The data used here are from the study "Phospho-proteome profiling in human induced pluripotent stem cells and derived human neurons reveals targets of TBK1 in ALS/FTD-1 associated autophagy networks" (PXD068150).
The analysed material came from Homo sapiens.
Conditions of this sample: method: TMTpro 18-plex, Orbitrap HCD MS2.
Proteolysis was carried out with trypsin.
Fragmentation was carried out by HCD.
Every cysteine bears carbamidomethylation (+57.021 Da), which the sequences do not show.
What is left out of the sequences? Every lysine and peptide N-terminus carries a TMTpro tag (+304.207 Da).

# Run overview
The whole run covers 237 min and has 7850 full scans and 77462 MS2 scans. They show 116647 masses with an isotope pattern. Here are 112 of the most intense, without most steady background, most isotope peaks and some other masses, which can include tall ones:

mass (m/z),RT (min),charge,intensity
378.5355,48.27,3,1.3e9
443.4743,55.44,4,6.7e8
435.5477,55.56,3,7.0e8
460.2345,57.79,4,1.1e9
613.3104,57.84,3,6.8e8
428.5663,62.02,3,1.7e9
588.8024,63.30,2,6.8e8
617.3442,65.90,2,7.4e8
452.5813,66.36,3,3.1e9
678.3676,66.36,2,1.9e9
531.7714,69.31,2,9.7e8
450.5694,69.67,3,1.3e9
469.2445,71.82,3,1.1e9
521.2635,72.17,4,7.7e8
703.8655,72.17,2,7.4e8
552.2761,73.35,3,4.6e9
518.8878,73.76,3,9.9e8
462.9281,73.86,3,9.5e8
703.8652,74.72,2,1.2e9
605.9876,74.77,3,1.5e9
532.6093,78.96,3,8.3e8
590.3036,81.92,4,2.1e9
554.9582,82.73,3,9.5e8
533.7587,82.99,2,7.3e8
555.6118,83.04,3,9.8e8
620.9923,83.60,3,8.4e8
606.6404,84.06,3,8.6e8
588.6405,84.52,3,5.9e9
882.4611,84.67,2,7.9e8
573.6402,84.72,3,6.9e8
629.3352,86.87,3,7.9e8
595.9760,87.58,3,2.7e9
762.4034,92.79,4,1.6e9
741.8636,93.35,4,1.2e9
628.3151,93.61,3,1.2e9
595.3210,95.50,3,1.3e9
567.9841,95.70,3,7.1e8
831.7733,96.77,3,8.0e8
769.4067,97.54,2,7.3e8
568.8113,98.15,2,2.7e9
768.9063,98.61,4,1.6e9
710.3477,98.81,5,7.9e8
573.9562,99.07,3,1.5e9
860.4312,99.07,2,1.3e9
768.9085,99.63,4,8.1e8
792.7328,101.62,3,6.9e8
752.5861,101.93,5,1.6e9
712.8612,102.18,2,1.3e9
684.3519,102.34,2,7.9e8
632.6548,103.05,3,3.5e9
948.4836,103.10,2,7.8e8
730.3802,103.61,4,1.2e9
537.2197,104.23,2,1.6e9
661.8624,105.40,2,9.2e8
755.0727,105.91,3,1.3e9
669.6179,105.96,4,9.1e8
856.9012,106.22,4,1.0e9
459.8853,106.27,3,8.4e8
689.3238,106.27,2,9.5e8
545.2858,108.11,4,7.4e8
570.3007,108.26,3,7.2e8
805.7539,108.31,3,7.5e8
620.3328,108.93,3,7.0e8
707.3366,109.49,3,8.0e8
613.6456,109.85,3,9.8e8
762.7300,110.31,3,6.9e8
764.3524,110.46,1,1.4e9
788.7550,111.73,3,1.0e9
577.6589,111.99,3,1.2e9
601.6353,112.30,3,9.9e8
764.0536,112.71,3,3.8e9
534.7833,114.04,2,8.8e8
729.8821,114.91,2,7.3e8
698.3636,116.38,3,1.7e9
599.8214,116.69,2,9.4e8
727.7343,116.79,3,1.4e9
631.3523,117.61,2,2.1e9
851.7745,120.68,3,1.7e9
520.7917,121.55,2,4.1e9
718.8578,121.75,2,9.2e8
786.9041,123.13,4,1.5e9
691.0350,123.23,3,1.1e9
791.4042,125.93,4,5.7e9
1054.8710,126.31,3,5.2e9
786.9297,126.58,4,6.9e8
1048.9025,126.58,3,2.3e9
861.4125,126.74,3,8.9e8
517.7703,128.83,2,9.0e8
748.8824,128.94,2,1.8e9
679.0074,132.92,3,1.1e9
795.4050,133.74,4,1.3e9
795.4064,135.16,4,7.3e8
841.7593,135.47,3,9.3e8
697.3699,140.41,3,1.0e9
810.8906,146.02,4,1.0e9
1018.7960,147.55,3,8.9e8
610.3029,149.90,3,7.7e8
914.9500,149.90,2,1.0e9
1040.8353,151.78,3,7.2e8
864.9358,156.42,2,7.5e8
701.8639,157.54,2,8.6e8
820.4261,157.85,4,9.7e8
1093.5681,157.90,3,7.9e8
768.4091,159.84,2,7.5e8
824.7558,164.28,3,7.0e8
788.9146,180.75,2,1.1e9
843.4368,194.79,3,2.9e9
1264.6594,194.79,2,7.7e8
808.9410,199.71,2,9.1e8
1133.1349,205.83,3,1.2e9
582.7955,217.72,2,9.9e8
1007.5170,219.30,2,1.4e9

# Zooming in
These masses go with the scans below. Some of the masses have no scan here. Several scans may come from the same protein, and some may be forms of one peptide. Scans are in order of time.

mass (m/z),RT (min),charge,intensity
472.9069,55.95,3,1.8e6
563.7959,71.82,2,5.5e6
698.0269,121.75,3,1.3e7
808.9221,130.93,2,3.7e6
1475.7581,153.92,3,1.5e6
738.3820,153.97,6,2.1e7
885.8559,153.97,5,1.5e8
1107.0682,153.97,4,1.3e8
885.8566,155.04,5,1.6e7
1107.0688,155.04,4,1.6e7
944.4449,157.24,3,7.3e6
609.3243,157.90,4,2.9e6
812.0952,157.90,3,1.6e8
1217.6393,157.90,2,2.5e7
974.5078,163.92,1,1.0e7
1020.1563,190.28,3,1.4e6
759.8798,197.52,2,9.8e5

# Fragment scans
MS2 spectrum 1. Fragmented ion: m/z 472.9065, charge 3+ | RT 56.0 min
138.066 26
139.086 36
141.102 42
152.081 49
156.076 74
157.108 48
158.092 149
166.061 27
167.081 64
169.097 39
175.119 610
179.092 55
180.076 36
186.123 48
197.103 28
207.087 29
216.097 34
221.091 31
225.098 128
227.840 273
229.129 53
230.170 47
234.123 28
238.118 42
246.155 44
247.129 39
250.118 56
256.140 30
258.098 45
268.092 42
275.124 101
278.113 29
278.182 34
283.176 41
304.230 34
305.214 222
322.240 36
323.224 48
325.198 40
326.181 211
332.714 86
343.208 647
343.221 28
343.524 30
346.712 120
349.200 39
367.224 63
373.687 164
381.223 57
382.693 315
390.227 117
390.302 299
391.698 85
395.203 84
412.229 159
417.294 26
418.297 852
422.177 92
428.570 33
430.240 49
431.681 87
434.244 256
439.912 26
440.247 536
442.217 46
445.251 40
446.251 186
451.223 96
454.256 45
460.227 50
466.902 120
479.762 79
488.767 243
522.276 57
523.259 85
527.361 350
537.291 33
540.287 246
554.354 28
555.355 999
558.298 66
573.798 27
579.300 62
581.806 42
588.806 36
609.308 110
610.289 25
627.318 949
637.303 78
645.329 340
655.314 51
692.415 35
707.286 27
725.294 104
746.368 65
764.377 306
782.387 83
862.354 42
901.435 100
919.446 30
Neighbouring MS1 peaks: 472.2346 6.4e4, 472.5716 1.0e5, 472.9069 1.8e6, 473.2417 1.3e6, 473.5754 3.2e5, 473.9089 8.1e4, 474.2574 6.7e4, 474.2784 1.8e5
ID: LHHS[Phospho]QSPAR
Confidence: 50%
Runners-up: LHHSQS[Phospho]PAR (prob. 50%)
These differ only in where the modification sits.
From: Epidermal growth factor receptor kinase substrate 8-like protein 1 (EPS8L1, Q8TE68)
Marked peaks for the first candidate:
| m/z | ion |
|---|---|
| 141.102 | int PA-CO |
| 157.108 | y1-H2O |
| 158.092 | y1-NH3 |
| 169.097 | int PA |
| 175.119 | y1 |
| 216.097 | int QS |
| 229.129 | y2-NH3 |
| 246.155 | y2 |
| 247.129 | int HH-CO |
| 275.124 | int HH |
| 278.182 | b2^2+ |
| 305.214 | tag ion |
| 325.198 | y3-H2O |
| 326.181 | y3-NH3 |
| 343.208 | y3 |
| 346.712 | b3^2+ |
| 381.223 | b4-H3PO4^2+ |
| 382.693 | y7-H3PO4^2+ |
| 390.302 | a1 |
| 412.229 | y4-H2O |
| 418.297 | b1 |
| 430.240 | y4 |
| 431.681 | y7^2+ |
| 440.247 | prec-H3PO4^3+ |
| 445.251 | b5-H3PO4^2+ |
| 451.223 | y8-H3PO4^2+ |
| 466.902 | prec-H2O^3+ |
| 488.767 | b6-H3PO4^2+ |
| 527.361 | a2 |
| 537.291 | b7-H3PO4^2+ |
| 540.287 | y5-H2O |
| 555.355 | b2 |
| 558.298 | y5 |
| 627.318 | y6-H3PO4 |
| 692.415 | b3 |
| 707.286 | y6-H2O |
| 725.294 | y6 |
| 764.377 | y7-H3PO4 |
| 862.354 | y7 |
| 901.435 | y8-H3PO4 |

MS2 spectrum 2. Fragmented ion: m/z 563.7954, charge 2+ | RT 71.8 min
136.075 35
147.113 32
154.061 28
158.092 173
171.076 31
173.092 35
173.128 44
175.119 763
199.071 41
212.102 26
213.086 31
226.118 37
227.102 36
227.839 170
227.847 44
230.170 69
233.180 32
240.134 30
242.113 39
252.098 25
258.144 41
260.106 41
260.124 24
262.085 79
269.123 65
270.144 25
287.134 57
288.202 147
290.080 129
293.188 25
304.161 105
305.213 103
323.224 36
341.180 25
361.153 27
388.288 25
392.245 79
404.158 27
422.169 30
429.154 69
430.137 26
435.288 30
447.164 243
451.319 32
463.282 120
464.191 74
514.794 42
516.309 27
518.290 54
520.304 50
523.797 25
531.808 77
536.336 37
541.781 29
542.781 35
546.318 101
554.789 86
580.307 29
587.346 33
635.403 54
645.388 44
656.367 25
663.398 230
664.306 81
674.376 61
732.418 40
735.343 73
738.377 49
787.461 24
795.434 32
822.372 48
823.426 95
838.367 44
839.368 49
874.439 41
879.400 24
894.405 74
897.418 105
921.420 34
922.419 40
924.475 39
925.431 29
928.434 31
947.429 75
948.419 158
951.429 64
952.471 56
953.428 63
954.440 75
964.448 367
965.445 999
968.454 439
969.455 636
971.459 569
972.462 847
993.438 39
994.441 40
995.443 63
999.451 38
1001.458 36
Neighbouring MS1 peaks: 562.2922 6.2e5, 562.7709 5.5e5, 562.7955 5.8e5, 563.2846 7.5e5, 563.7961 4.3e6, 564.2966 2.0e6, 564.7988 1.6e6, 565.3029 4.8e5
ID: SATVCER
Confidence: 90%
From: Stromal cell-derived factor 2 (SDF2, Q99470)
Marked peaks:
| m/z | ion |
|---|---|
| 158.092 | y1-NH3 |
| 175.119 | y1 |
| 287.134 | y2-NH3 |
| 304.161 | y2 |
| 305.213 | tag ion |
| 361.153 | int TVC |
| 392.245 | b1 |
| 435.288 | a2 |
| 447.164 | y3-NH3 |
| 463.282 | b2 |
| 464.191 | y3 |
| 536.336 | a3 |
| 546.318 | b3-H2O |
| 554.789 | prec-H2O^2+ |
| 635.403 | a4 |
| 645.388 | b4-H2O |
| 663.398 | b4 |
| 664.306 | y5 |
| 735.343 | y6 |
| 795.434 | a5 |
| 823.426 | b5 |
| 924.475 | a6 |
| 952.471 | b6 |

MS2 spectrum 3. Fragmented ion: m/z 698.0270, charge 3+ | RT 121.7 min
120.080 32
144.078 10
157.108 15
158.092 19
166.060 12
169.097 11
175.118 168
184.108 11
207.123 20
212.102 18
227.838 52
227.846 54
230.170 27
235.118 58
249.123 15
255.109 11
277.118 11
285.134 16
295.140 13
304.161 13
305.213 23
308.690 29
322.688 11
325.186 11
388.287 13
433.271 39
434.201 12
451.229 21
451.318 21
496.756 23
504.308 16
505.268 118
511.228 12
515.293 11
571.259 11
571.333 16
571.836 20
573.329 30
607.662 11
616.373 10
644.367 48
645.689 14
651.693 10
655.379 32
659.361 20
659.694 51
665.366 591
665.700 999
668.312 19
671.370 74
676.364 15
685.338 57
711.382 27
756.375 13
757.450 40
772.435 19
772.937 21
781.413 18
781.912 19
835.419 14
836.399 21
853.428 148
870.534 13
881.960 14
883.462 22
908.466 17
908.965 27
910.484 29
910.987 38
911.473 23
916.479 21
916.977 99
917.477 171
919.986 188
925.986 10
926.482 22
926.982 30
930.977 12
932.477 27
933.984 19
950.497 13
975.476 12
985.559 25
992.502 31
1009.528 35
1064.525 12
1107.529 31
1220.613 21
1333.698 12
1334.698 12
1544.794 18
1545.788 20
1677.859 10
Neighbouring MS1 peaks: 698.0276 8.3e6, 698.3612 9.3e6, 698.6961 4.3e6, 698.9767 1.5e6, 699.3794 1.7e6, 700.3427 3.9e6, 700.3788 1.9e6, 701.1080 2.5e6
ID: QAS[Phospho]ALIDRPAPHFER
Confidence: 99%
From: Protein 4.1 (EPB41, P11171)
Marked peaks:
| m/z | ion |
|---|---|
| 120.080 | F immonium |
| 157.108 | y1-H2O |
| 158.092 | y1-NH3 |
| 169.097 | int PA |
| 175.118 | y1 |
| 207.123 | int PH-CO |
| 235.118 | int PH |
| 249.123 | int FE-CO |
| 277.118 | int FE |
| 285.134 | int HF |
| 304.161 | y2 |
| 305.213 | tag ion |
| 433.271 | b1 |
| 434.201 | y3-NH3 |
| 451.229 | y3 |
| 496.756 | y8-NH3^2+ |
| 504.308 | b2 |
| 505.268 | y8^2+ |
| 511.228 | int PHFE |
| 571.259 | y4-NH3 |
| 571.333 | b8-H3PO4^2+ |
| 571.836 | b8-H3PO4^2+ isotope |
| 573.329 | b3-H3PO4 |
| 644.367 | b4-H3PO4 |
| 655.379 | b10-H3PO4^2+ |
| 665.366 | prec-H3PO4^3+ |
| 665.700 | prec-H3PO4^3+ isotope |
| 668.312 | y5-NH3 |
| 685.338 | y5 |
| 711.382 | y12^2+ |
| 756.375 | y6 |
| 757.450 | b5-H3PO4 |
| 772.435 | b12-H3PO4^2+ |
| 772.937 | b12-H3PO4^2+ isotope |
| 781.413 | y14-H3PO4^2+ |
| 781.912 | y14-H3PO4^2+ isotope |
| 835.419 | y7-H2O |
| 836.399 | y7-NH3 |
| 853.428 | y7 |
| 870.534 | b6-H3PO4 |
| 910.484 | b14-H3PO4^2+ |
| 910.987 | b14-H3PO4^2+ isotope |
| 950.497 | b6-H2O |
| 985.559 | b7-H3PO4 |
| 992.502 | y8-NH3 |
| 1009.528 | y8 |
| 1107.529 | y9-NH3 |
| 1220.613 | y10-NH3 |
| 1333.698 | y11-NH3 |
| 1334.698 | y11-NH3 isotope |

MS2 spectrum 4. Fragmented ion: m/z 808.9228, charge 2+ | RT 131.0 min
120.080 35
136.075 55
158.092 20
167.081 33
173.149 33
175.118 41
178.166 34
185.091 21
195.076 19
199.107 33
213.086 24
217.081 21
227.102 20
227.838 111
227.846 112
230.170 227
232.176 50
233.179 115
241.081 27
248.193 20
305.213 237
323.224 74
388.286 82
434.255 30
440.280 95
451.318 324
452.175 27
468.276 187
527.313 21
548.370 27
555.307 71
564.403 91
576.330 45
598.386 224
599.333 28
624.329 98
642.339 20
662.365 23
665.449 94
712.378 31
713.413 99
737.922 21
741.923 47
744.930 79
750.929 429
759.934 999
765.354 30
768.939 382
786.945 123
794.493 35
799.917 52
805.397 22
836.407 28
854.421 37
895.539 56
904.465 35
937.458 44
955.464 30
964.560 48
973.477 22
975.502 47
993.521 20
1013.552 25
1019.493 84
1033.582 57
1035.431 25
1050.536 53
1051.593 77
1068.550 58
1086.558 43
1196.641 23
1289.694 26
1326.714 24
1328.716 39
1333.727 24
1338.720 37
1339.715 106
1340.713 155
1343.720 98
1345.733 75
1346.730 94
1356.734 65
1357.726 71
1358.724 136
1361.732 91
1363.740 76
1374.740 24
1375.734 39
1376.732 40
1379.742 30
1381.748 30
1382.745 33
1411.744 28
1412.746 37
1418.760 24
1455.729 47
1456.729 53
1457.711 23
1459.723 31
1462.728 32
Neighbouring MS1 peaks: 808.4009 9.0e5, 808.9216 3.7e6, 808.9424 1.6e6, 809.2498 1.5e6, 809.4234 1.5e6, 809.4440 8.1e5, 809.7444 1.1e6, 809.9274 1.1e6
ID: YSS[Phospho]TETLK
Confidence: 65%
Runners-up: YSST[Phospho]ETLK (prob. 30%)
These differ only in where the modification sits.
From: Rho guanine nucleotide exchange factor 17 (ARHGEF17, Q96PE2)
Marked peaks for the first candidate:
| m/z | ion |
|---|---|
| 136.075 | Y immonium |
| 305.213 | tag ion |
| 440.280 | a1 |
| 451.318 | y1 |
| 468.276 | b1 |
| 527.313 | a2 |
| 555.307 | b2 |
| 564.403 | y2 |
| 624.329 | b3-H3PO4 |
| 665.449 | y3 |
| 759.934 | prec-H3PO4^2+ |
| 794.493 | y4 |
| 799.917 | prec-H2O^2+ |
| 854.421 | b5-H3PO4 |
| 895.539 | y5 |
| 955.464 | b6-H3PO4 |
| 964.560 | y6-H3PO4 |
| 1035.431 | b6-H2O |
| 1051.593 | y7-H3PO4 |
| 1068.550 | b7-H3PO4 |

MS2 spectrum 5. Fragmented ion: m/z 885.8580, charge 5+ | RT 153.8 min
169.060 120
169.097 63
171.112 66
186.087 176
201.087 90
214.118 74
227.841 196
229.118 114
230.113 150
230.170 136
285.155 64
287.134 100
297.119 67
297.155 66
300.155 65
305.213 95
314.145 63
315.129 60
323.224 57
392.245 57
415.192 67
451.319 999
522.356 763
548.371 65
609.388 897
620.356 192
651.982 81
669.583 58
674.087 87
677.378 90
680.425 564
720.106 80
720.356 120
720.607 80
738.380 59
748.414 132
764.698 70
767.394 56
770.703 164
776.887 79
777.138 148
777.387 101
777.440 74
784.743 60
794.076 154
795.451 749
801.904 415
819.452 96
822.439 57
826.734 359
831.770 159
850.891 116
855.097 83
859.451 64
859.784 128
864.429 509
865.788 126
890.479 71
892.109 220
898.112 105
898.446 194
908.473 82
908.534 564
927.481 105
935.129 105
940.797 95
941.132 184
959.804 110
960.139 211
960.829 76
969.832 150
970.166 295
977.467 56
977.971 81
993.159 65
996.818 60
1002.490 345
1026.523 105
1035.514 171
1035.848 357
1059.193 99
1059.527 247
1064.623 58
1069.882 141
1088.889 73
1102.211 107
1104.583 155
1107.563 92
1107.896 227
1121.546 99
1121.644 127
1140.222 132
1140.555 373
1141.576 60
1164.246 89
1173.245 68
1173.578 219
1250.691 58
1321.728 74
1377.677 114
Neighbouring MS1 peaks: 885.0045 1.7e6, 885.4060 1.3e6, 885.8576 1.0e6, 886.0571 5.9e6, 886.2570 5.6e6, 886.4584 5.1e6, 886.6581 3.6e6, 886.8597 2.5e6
ID: SLDGAAAVDSADRS[Phospho]PRPTSAPAITQGQVAEGGVLDASAK
Confidence: 98%
From: Protein 4.1 (EPB41, P11171)
Marked peaks:
| m/z | ion |
|---|---|
| 169.097 | int AP |
| 171.112 | int AV |
| 186.087 | int QG |
| 201.087 | int AE |
| 214.118 | int AAA |
| 229.118 | int LD |
| 230.113 | int TQ |
| 285.155 | int GQV |
| 287.134 | int TQG |
| 300.155 | int VAE |
| 305.213 | tag ion |
| 314.145 | int QGQ |
| 315.129 | int DGAA |
| 392.245 | b1 |
| 415.192 | int TQGQ |
| 451.319 | y1 |
| 522.356 | y2 |
| 609.388 | y3 |
| 620.356 | b3 |
| 651.982 | b16^3+ |
| 677.378 | b4 |
| 680.425 | y4 |
| 748.414 | b5 |
| 767.394 | b13^2+ |
| 770.703 | b20^3+ |
| 777.440 | y5-H2O |
| 795.451 | y5 |
| 801.904 | b14-H3PO4^2+ |
| 819.452 | b6 |
| 826.734 | b22^3+ |
| 850.891 | b14^2+ |
| 864.429 | b23^3+ |
| 898.112 | b24^3+ |
| 898.446 | b24^3+ isotope |
| 908.534 | y6 |
| 940.797 | b25^3+ |
| 941.132 | b25^3+ isotope |
| 959.804 | b26^3+ |
| 960.139 | b26^3+ isotope |
| 977.467 | b16^2+ |
| 977.971 | b16^2+ isotope |
| 1002.490 | b27^3+ |
| 1035.514 | b28^3+ |
| 1035.848 | b28^3+ isotope |
| 1059.193 | b29^3+ |
| 1059.527 | b29^3+ isotope |
| 1064.623 | y8 |
| 1102.211 | b30^3+ |
| 1104.583 | b9 |
| 1107.896 | y30^3+ |
| 1121.644 | y9 |
| 1140.222 | b32^3+ |
| 1140.555 | b32^3+ isotope |
| 1173.245 | b33^3+ |
| 1173.578 | b33^3+ isotope |
| 1250.691 | y10 |
| 1321.728 | y11 |
| 1377.677 | b12 |

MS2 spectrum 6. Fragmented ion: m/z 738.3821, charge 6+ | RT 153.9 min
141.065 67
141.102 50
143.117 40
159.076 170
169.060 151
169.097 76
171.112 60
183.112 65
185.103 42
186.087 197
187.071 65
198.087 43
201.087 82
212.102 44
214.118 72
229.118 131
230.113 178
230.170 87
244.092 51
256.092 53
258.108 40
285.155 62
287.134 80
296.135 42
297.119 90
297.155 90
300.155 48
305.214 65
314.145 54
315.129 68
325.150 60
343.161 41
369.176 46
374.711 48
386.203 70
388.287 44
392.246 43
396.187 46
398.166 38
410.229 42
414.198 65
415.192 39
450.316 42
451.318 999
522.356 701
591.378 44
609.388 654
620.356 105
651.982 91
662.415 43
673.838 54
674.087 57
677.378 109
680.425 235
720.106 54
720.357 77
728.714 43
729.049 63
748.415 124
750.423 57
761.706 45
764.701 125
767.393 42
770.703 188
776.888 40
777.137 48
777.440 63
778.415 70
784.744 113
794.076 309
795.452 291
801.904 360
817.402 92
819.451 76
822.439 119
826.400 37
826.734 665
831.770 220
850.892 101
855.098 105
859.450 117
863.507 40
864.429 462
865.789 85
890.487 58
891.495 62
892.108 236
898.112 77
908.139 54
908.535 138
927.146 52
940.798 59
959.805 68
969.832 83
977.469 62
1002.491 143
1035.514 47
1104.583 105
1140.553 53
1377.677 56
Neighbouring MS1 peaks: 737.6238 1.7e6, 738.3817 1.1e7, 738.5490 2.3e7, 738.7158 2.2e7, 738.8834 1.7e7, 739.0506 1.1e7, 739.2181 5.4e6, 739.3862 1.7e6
Same neutral mass as scan 5, at another charge and at about the same time. Recurring here: scan 5's b27^3+, b28^3+, y1, y2, y3, y4, y5 and y6.
ID: SLDGAAAVDSADRS[Phospho]PRPTSAPAITQGQVAEGGVLDASAK
Confidence: 98%
From: Protein 4.1 (EPB41, P11171)
Marked peaks:
| m/z | ion |
|---|---|
| 141.065 | int SA-H2O |
| 141.102 | int AP-CO |
| 143.117 | int AV-CO |
| 159.076 | int SA |
| 169.097 | int AP |
| 171.112 | int AV |
| 186.087 | int QG |
| 187.071 | int AD |
| 201.087 | int AE |
| 212.102 | int TQ-H2O |
| 214.118 | int AAA |
| 229.118 | int LD |
| 230.113 | int TQ |
| 244.092 | int DGA |
| 258.108 | int AEG |
| 285.155 | int GQV |
| 287.134 | int TQG |
| 300.155 | int VAE |
| 305.214 | tag ion |
| 314.145 | int QGQ |
| 315.129 | int DGAA |
| 343.161 | int EGGV |
| 392.246 | b1 |
| 415.192 | int TQGQ |
| 451.318 | y1 |
| 522.356 | y2 |
| 591.378 | y3-H2O |
| 609.388 | y3 |
| 620.356 | b3 |
| 651.982 | b16^3+ |
| 662.415 | y4-H2O |
| 677.378 | b4 |
| 680.425 | y4 |
| 748.415 | b5 |
| 767.393 | b13^2+ |
| 770.703 | b20^3+ |
| 777.440 | y5-H2O |
| 795.452 | y5 |
| 801.904 | b14-H3PO4^2+ |
| 819.451 | b6 |
| 826.734 | b22^3+ |
| 850.892 | b14^2+ |
| 864.429 | b23^3+ |
| 890.487 | b7 |
| 891.495 | b7 isotope |
| 898.112 | b24^3+ |
| 908.535 | y6 |
| 940.798 | b25^3+ |
| 959.805 | b26^3+ |
| 977.469 | b16^2+ |
| 1002.491 | b27^3+ |
| 1035.514 | b28^3+ |
| 1104.583 | b9 |
| 1377.677 | b12 |

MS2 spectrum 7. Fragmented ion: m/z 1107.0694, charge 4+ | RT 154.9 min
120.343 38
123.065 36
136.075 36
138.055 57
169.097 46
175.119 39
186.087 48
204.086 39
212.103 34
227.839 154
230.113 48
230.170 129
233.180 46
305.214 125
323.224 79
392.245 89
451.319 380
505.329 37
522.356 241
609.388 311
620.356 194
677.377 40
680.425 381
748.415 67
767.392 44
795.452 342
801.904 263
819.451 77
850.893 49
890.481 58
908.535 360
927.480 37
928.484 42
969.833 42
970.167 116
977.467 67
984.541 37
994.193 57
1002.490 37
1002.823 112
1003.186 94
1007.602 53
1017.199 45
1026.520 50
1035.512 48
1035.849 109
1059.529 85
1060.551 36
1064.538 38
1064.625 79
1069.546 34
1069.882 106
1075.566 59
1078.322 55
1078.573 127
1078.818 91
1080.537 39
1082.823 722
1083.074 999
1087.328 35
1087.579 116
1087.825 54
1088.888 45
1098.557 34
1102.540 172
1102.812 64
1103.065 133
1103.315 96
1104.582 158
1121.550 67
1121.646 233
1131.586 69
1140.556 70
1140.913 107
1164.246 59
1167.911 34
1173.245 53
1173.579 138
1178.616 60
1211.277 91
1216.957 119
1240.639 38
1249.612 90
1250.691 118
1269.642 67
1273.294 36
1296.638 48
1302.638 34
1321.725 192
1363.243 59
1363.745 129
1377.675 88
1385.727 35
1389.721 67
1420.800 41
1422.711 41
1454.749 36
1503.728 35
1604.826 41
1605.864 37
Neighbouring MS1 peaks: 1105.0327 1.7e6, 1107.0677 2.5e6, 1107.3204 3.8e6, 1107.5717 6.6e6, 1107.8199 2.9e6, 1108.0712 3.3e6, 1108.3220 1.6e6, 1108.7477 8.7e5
The same neutral mass as scan 6, in a different charge state. Recurring here: that scan's b27^3+, b28^3+, y1, y2, y3, y4, y5 and y6.
ID: SLDGAAAVDSADRS[Phospho]PRPTSAPAITQGQVAEGGVLDASAK
Confidence: 99%
From: Protein 4.1 (EPB41, P11171)
Marked peaks:
| m/z | ion |
|---|---|
| 169.097 | int AP |
| 186.087 | int QG |
| 212.103 | int TQ-H2O |
| 230.113 | int TQ |
| 305.214 | tag ion |
| 392.245 | b1 |
| 451.319 | y1 |
| 505.329 | b2 |
| 522.356 | y2 |
| 609.388 | y3 |
| 620.356 | b3 |
| 677.377 | b4 |
| 680.425 | y4 |
| 748.415 | b5 |
| 767.392 | b13^2+ |
| 795.452 | y5 |
| 801.904 | b14-H3PO4^2+ |
| 819.451 | b6 |
| 850.893 | b14^2+ |
| 890.481 | b7 |
| 908.535 | y6 |
| 928.484 | b16-H3PO4^2+ |
| 977.467 | b16^2+ |
| 1002.490 | b27^3+ |
| 1002.823 | b27^3+ isotope |
| 1007.602 | y7 |
| 1035.512 | b28^3+ |
| 1035.849 | b28^3+ isotope |
| 1064.625 | y8 |
| 1102.812 | prec-NH3^4+ |
| 1103.065 | prec-NH3^4+ isotope |
| 1103.315 | prec-NH3^4+ 2nd isotope |
| 1104.582 | b9 |
| 1121.646 | y9 |
| 1173.245 | b33^3+ |
| 1173.579 | b33^3+ isotope |
| 1250.691 | y10 |
| 1321.725 | y11 |
| 1363.243 | y25^2+ |
| 1363.745 | y25^2+ isotope |
| 1377.675 | b12 |
| 1420.800 | y12 |
| 1605.864 | y14 |

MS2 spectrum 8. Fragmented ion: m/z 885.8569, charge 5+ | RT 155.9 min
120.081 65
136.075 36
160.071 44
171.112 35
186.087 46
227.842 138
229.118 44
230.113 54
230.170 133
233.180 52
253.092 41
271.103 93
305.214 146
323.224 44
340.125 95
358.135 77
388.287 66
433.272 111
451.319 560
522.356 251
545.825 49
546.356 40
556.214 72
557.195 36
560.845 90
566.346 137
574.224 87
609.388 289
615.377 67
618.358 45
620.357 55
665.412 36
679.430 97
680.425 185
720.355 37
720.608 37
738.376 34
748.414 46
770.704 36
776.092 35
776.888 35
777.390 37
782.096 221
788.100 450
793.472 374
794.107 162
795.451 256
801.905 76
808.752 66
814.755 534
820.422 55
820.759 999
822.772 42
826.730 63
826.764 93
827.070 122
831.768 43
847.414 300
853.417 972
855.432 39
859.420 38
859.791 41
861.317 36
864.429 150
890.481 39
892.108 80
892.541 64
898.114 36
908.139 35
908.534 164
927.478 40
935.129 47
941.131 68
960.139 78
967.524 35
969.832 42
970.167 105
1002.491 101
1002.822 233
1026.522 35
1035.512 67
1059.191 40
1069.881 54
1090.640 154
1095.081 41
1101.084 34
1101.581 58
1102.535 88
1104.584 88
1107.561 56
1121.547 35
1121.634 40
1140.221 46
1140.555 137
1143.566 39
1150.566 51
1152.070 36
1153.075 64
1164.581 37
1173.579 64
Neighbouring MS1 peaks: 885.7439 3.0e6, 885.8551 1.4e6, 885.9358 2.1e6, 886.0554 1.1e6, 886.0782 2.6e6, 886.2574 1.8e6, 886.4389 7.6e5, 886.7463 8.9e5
The same neutral mass as scan 7, in a different charge state. The peaks in common include that scan's b27^3+, b28^3+, y1, y2, y3, y4, y5 and y6.
ID: SLDGAAAVDSADRS[Phospho]PRPTSAPAITQGQVAEGGVLDASAK
Confidence: 70%
Runners-up: SLDGAAAVDS[Phospho]ADRSPRPTSAPAITQGQVAEGGVLDASAK (prob. 15%); SLDGAAAVDSADRSPRPTS[Phospho]APAITQGQVAEGGVLDASAK (prob. 5%)
These differ only in where the modification sits.
From: Protein 4.1 (EPB41, P11171)
Marked peaks for the first candidate:
| m/z | ion |
|---|---|
| 230.113 | int ASA |
| 305.214 | tag ion |
| 451.319 | y1 |
| 522.356 | y2 |
| 609.388 | y3 |
| 620.357 | b3 |
| 680.425 | y4 |
| 748.414 | b5 |
| 770.704 | b20^3+ |
| 795.451 | y5 |
| 801.905 | b14-H3PO4^2+ |
| 826.730 | b22^3+ |
| 827.070 | b22^3+ isotope |
| 864.429 | b23^3+ |
| 890.481 | b7 |
| 898.114 | b24^3+ |
| 908.534 | y6 |
| 1002.491 | b27^3+ |
| 1002.822 | b27^3+ isotope |
| 1035.512 | b28^3+ |
| 1059.191 | b29^3+ |
| 1104.584 | b9 |
| 1140.221 | b32^3+ |
| 1140.555 | b32^3+ isotope |

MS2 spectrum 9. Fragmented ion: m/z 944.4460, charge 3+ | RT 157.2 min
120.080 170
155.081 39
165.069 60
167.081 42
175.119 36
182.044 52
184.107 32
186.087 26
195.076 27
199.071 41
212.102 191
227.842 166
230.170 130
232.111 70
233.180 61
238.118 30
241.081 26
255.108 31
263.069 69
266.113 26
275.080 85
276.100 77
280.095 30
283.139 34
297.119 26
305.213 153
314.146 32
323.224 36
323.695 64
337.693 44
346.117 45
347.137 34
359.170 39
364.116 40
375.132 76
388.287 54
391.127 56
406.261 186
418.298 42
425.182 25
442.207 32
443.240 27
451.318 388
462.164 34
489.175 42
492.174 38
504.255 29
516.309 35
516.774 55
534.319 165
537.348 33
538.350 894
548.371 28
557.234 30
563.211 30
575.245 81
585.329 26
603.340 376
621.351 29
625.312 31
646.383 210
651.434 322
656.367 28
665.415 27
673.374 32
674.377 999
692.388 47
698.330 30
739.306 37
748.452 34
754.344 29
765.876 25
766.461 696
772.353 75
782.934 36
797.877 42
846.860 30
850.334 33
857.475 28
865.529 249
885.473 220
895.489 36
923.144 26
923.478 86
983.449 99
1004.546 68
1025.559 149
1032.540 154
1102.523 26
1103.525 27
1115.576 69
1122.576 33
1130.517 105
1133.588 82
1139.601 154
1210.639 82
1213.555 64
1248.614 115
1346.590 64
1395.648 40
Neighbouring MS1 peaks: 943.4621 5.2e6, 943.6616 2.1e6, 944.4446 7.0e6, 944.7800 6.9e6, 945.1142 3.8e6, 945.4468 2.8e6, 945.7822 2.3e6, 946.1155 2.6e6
ID: TQS[Phospho]APNFTDM[Oxidation]QANCVDISK
Confidence: 98%
From: Oxysterol-binding protein-related protein 6 (OSBPL6, Q9BZF3)
Marked peaks:
| m/z | ion |
|---|---|
| 120.080 | F immonium |
| 184.107 | int PN-CO |
| 186.087 | int AN |
| 212.102 | int PN |
| 263.069 | int DM[Oxidation] |
| 275.080 | int NC |
| 276.100 | int M[Oxidation]Q |
| 283.139 | int APN |
| 305.213 | tag ion |
| 314.146 | int QAN |
| 346.117 | int ANC |
| 347.137 | int M[Oxidation]QA |
| 359.170 | int PNF |
| 364.116 | int TDM[Oxidation] |
| 375.132 | int CVD |
| 391.127 | int DM[Oxidation]Q |
| 406.261 | b1 |
| 451.318 | y1 |
| 462.164 | int DM[Oxidation]QA |
| 489.175 | int NCVD |
| 492.174 | int TDM[Oxidation]Q |
| 516.309 | b2-H2O |
| 534.319 | b2 |
| 538.350 | y2 |
| 575.245 | int PNFTD |
| 603.340 | b3-H3PO4 |
| 651.434 | y3 |
| 674.377 | b4-H3PO4 |
| 748.452 | y4-H2O |
| 754.344 | b4-H2O |
| 766.461 | y4 |
| 772.353 | b4 |
| 865.529 | y5 |
| 885.473 | b6-H3PO4 |
| 983.449 | b6 |
| 1025.559 | y6 |
| 1032.540 | b7-H3PO4 |
| 1102.523 | a7 |
| 1103.525 | a7 isotope |
| 1122.576 | y7-NH3 |
| 1130.517 | b7 |
| 1133.588 | b8-H3PO4 |
| 1139.601 | y7 |
| 1210.639 | y8 |
| 1248.614 | b9-H3PO4 |
| 1346.590 | b9 |
| 1395.648 | b10-H3PO4 |

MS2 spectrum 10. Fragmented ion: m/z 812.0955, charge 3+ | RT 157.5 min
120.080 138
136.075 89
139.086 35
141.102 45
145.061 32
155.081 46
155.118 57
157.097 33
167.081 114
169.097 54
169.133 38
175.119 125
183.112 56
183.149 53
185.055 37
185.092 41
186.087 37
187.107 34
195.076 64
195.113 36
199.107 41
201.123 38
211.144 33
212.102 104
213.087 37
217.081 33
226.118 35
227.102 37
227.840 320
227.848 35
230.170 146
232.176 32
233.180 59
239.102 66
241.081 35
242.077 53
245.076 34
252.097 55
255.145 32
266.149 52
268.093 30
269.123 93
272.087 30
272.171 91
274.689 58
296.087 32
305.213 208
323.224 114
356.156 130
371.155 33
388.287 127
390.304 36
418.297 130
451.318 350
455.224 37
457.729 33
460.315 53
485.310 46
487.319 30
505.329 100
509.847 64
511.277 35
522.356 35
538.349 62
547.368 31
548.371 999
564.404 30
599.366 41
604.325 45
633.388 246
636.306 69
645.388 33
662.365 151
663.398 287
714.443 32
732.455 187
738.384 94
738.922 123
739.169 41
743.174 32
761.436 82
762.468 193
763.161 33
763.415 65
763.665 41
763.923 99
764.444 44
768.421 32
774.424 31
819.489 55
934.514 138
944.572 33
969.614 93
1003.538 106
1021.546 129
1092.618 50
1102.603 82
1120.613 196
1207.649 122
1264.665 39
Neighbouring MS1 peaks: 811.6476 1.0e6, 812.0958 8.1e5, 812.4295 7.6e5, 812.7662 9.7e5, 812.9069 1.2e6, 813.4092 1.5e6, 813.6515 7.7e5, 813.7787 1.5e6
ID: LSQVSDSVSGQT[Phospho]VVDPK
Confidence: 99%
From: Pre-mRNA-processing factor 6 (PRPF6, O94906)
Marked peaks:
| m/z | ion |
|---|---|
| 145.061 | int SG |
| 169.097 | int VS-H2O |
| 185.092 | int DP-CO |
| 186.087 | int GQ |
| 187.107 | int VS |
| 213.087 | int DP |
| 274.689 | y2^2+ |
| 305.213 | tag ion |
| 390.304 | a1 |
| 418.297 | b1 |
| 451.318 | y1 |
| 487.319 | b2-H2O |
| 505.329 | b2 |
| 548.371 | y2 |
| 633.388 | b3 |
| 645.388 | y3-H2O |
| 663.398 | y3 |
| 714.443 | b4-H2O |
| 732.455 | b4 |
| 762.468 | y4 |
| 819.489 | b5 |
| 934.514 | b6 |
| 944.572 | y6-H3PO4 |
| 1003.538 | b7-H2O |
| 1021.546 | b7 |
| 1092.618 | a8 |
| 1102.603 | b8-H2O |
| 1120.613 | b8 |
| 1207.649 | b9 |
| 1264.665 | b10 |

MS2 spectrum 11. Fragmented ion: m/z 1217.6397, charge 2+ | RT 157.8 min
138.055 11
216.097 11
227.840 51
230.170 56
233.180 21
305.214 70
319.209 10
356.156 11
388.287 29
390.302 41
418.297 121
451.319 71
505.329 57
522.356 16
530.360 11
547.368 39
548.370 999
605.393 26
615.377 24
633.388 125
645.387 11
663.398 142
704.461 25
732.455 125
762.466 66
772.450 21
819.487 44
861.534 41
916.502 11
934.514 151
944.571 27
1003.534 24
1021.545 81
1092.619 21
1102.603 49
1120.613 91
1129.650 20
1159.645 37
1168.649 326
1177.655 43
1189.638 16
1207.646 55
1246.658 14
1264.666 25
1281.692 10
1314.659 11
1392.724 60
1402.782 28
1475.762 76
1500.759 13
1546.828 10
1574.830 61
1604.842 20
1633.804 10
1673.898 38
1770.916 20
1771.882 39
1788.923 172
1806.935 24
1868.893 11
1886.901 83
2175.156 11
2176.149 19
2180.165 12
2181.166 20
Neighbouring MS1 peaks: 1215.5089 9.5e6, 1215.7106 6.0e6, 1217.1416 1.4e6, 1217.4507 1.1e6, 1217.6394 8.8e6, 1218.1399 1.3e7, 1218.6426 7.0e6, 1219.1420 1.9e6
The same neutral mass as scan 10, at another charge and at about the same time. Shared peaks include that scan's b7, b8, b9, b10, y1, y2, y3 and y4.
ID: LSQVSDSVSGQT[Phospho]VVDPK
Confidence: 99%
From: Pre-mRNA-processing factor 6 (PRPF6, O94906)
Marked peaks:
| m/z | ion |
|---|---|
| 216.097 | int SQ |
| 305.214 | tag ion |
| 390.302 | a1 |
| 418.297 | b1 |
| 451.319 | y1 |
| 505.329 | b2 |
| 530.360 | y2-H2O |
| 548.370 | y2 |
| 605.393 | a3 |
| 615.377 | b3-H2O |
| 633.388 | b3 |
| 645.387 | y3-H2O |
| 663.398 | y3 |
| 704.461 | a4 |
| 732.455 | b4 |
| 762.466 | y4 |
| 819.487 | b5 |
| 861.534 | y5 |
| 916.502 | b6-H2O |
| 934.514 | b6 |
| 944.571 | y6-H3PO4 |
| 1003.534 | b7-H2O |
| 1021.545 | b7 |
| 1092.619 | a8 |
| 1102.603 | b8-H2O |
| 1120.613 | b8 |
| 1129.650 | y8-H3PO4 |
| 1168.649 | prec-H3PO4^2+ |
| 1189.638 | b9-H2O |
| 1207.646 | b9 |
| 1246.658 | b10-H2O |
| 1264.666 | b10 |
| 1314.659 | y9 |
| 1392.724 | b11 |
| 1402.782 | y11-H3PO4 |
| 1475.762 | b12-H3PO4 |
| 1500.759 | y11 |
| 1574.830 | b13-H3PO4 |
| 1604.842 | y13-H3PO4 |
| 1673.898 | b14-H3PO4 |
| 1771.882 | b14 |
| 1788.923 | b15-H3PO4 |
| 1868.893 | b15-H2O |
| 1886.901 | b15 |

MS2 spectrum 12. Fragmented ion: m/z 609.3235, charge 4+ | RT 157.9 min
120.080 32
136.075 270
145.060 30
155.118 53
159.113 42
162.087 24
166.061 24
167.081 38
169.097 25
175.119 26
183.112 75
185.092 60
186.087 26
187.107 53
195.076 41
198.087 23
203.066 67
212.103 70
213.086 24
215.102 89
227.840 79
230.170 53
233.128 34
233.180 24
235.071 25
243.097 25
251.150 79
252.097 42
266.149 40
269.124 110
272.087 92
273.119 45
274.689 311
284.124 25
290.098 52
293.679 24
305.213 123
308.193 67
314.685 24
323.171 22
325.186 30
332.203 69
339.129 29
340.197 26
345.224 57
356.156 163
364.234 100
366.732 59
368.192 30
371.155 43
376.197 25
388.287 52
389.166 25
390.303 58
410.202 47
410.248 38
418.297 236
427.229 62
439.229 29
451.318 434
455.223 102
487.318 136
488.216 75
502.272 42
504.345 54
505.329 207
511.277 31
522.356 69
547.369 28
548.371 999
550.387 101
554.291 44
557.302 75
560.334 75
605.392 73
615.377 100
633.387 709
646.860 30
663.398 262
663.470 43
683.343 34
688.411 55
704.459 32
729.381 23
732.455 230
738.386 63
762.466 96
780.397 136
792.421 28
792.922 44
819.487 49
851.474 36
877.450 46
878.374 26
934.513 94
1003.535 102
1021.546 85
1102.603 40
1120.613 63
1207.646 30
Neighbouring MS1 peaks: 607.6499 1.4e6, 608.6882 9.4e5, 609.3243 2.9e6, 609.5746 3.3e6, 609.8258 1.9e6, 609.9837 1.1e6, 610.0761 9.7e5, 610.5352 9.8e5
The same neutral mass as scan 11, at another charge and at about the same time. Recurring here: that scan's b6, b7, b8, b9, y1, y2, y3 and y4.
ID: LSQVSDSVSGQT[Phospho]VVDPK
Confidence: 70%
Runners-up: LSQVSDSVS[Phospho]GQTVVDPK (prob. 30%)
These differ only in where the modification sits.
From: Pre-mRNA-processing factor 6 (PRPF6, O94906)
Marked peaks for the first candidate:
| m/z | ion |
|---|---|
| 145.060 | int SG |
| 159.113 | int VS-CO |
| 169.097 | int VS-H2O |
| 185.092 | int DP-CO |
| 186.087 | int GQ |
| 187.107 | int VS |
| 203.066 | int SD |
| 213.086 | int DP |
| 215.102 | int VD |
| 272.087 | int SDS-H2O |
| 273.119 | int SGQ |
| 274.689 | y2^2+ |
| 290.098 | int SDS |
| 305.213 | tag ion |
| 332.203 | y3^2+ |
| 389.166 | int VSDS |
| 390.303 | a1 |
| 418.297 | b1 |
| 451.318 | y1 |
| 487.318 | b2-H2O |
| 505.329 | b2 |
| 548.371 | y2 |
| 605.392 | a3 |
| 615.377 | b3-H2O |
| 633.387 | b3 |
| 663.398 | y3 |
| 704.459 | a4 |
| 732.455 | b4 |
| 762.466 | y4 |
| 819.487 | b5 |
| 934.513 | b6 |
| 1003.535 | b7-H2O |
| 1021.546 | b7 |
| 1102.603 | b8-H2O |
| 1120.613 | b8 |
| 1207.646 | b9 |

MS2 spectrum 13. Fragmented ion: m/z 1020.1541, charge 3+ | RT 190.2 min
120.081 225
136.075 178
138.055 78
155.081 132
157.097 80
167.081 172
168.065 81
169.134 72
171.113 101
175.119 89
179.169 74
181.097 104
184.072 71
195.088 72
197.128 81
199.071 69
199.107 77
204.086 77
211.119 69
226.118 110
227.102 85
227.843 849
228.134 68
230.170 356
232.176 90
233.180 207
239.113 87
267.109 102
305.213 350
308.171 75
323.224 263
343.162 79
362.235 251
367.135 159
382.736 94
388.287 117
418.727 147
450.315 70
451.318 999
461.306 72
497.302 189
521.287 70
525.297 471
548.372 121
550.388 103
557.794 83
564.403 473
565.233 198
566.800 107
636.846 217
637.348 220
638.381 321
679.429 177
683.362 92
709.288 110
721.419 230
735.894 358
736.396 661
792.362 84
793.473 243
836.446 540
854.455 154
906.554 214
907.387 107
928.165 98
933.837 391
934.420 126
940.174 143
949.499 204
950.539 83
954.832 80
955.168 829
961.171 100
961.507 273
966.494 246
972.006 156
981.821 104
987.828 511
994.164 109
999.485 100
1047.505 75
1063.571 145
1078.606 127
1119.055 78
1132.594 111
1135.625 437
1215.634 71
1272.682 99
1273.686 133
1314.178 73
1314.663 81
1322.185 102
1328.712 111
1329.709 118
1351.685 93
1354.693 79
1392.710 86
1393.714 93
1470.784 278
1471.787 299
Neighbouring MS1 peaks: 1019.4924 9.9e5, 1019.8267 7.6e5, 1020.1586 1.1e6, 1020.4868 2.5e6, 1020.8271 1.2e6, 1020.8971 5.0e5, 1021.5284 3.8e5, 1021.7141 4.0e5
ID: GYLT[Phospho]DLNS[Phospho]M[Oxidation]IPTHGGDINDIK
Confidence: 99%
From: Pre-mRNA-processing factor 6 (PRPF6, O94906)
Marked peaks:
| m/z | ion |
|---|---|
| 136.075 | Y immonium |
| 305.213 | tag ion |
| 343.162 | int DLN |
| 362.235 | b1 |
| 367.135 | int HGGD |
| 451.318 | y1 |
| 497.302 | a2 |
| 525.297 | b2 |
| 564.403 | y2 |
| 565.233 | int PTHGGD |
| 636.846 | y9^2+ |
| 637.348 | y9^2+ isotope |
| 638.381 | b3 |
| 679.429 | y3 |
| 721.419 | b4-H3PO4 |
| 735.894 | y11^2+ |
| 793.473 | y4 |
| 836.446 | b5-H3PO4 |
| 906.554 | y5 |
| 934.420 | b5 |
| 1047.505 | b6 |
| 1063.571 | b7-H3PO4 |
| 1078.606 | y7 |
| 1135.625 | y8 |
| 1272.682 | y9 |
| 1273.686 | y9 isotope |
| 1470.784 | y11 |
| 1471.787 | y11 isotope |

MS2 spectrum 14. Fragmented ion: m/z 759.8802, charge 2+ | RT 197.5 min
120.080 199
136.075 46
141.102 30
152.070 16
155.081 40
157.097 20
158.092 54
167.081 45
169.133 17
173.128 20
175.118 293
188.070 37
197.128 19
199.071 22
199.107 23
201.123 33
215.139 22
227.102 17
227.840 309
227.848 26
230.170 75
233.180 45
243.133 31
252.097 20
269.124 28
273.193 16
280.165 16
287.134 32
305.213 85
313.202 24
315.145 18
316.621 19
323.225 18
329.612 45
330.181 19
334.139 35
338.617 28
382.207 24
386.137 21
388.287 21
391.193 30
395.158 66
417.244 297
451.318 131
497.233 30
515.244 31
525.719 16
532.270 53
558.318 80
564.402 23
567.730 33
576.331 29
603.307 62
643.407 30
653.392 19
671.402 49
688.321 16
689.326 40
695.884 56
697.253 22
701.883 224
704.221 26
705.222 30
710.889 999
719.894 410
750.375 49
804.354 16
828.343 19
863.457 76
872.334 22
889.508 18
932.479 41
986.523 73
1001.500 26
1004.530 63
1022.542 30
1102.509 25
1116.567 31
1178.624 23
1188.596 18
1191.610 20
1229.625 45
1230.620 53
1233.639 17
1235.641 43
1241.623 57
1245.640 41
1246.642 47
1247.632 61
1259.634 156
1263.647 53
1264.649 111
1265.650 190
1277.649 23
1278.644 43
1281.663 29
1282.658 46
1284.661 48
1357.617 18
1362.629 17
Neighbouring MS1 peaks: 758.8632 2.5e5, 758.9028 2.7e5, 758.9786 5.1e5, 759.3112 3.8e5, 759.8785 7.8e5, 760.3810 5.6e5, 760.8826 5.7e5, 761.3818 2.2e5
ID: PSS[Phospho]LFADLER
Confidence: 90%
Runners-up: PS[Phospho]SLFADLER (prob. 5%)
These differ only in where the modification sits.
From: RNA-binding protein MEX3B (MEX3B, Q6ZN04)
Marked peaks for the first candidate:
| m/z | ion |
|---|---|
| 120.080 | F immonium |
| 158.092 | y1-NH3 |
| 175.118 | y1 |
| 287.134 | y2-NH3 |
| 305.213 | tag ion |
| 334.139 | int FAD |
| 417.244 | y3 |
| 515.244 | y4-NH3 |
| 532.270 | y4 |
| 558.318 | b3-H3PO4 |
| 603.307 | y5 |
| 671.402 | b4-H3PO4 |
| 710.889 | prec-H3PO4^2+ |
| 750.375 | y6 |
| 863.457 | y7 |
| 889.508 | b6-H3PO4 |
| 932.479 | y8-H3PO4 |
| 1004.530 | b7-H3PO4 |
| 1102.509 | b7 |

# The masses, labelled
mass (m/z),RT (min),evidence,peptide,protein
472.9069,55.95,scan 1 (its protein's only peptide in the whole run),LHHS[Phospho]QSPAR (site uncertain),EPS8L1 (rests on one peptide)
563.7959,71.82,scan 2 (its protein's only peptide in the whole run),SATVCER,SDF2 (rests on one peptide)
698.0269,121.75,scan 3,QAS[Phospho]ALIDRPAPHFER,EPB41
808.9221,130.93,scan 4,YSS[Phospho]TETLK (site uncertain),ARHGEF17
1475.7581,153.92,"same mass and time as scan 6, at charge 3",SLDGAAAVDSADRS[Phospho]PRPTSAPAITQGQVAEGGVLDASAK,EPB41
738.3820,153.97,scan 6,SLDGAAAVDSADRS[Phospho]PRPTSAPAITQGQVAEGGVLDASAK,EPB41
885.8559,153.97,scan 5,SLDGAAAVDSADRS[Phospho]PRPTSAPAITQGQVAEGGVLDASAK,EPB41
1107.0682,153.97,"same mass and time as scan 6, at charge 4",SLDGAAAVDSADRS[Phospho]PRPTSAPAITQGQVAEGGVLDASAK,EPB41
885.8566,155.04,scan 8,SLDGAAAVDSADRS[Phospho]PRPTSAPAITQGQVAEGGVLDASAK (site uncertain),EPB41
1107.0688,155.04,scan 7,SLDGAAAVDSADRS[Phospho]PRPTSAPAITQGQVAEGGVLDASAK,EPB41
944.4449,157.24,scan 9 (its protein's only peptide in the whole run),TQS[Phospho]APNFTDM[Oxidation]QANCVDISK,OSBPL6 (rests on one peptide)
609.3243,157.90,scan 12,LSQVSDSVSGQT[Phospho]VVDPK (site uncertain),PRPF6
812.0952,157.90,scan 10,LSQVSDSVSGQT[Phospho]VVDPK,PRPF6
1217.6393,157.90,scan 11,LSQVSDSVSGQT[Phospho]VVDPK,PRPF6
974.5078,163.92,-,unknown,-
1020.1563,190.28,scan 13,GYLT[Phospho]DLNS[Phospho]M[Oxidation]IPTHGGDINDIK,PRPF6
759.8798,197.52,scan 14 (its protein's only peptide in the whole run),PSS[Phospho]LFADLER (site uncertain),MEX3B (rests on one peptide)

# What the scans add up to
- Scans 3, 5, 6, 7 and 8: 2 peptides of Protein 4.1 (EPB41, P11171). These scans cover residues 519-533 and 542-580 of its 864 residues.
- Scans 10, 11, 12 and 13: 2 peptides of Pre-mRNA-processing factor 6 (PRPF6, O94906). These scans cover residues 255-292 of its 941 residues.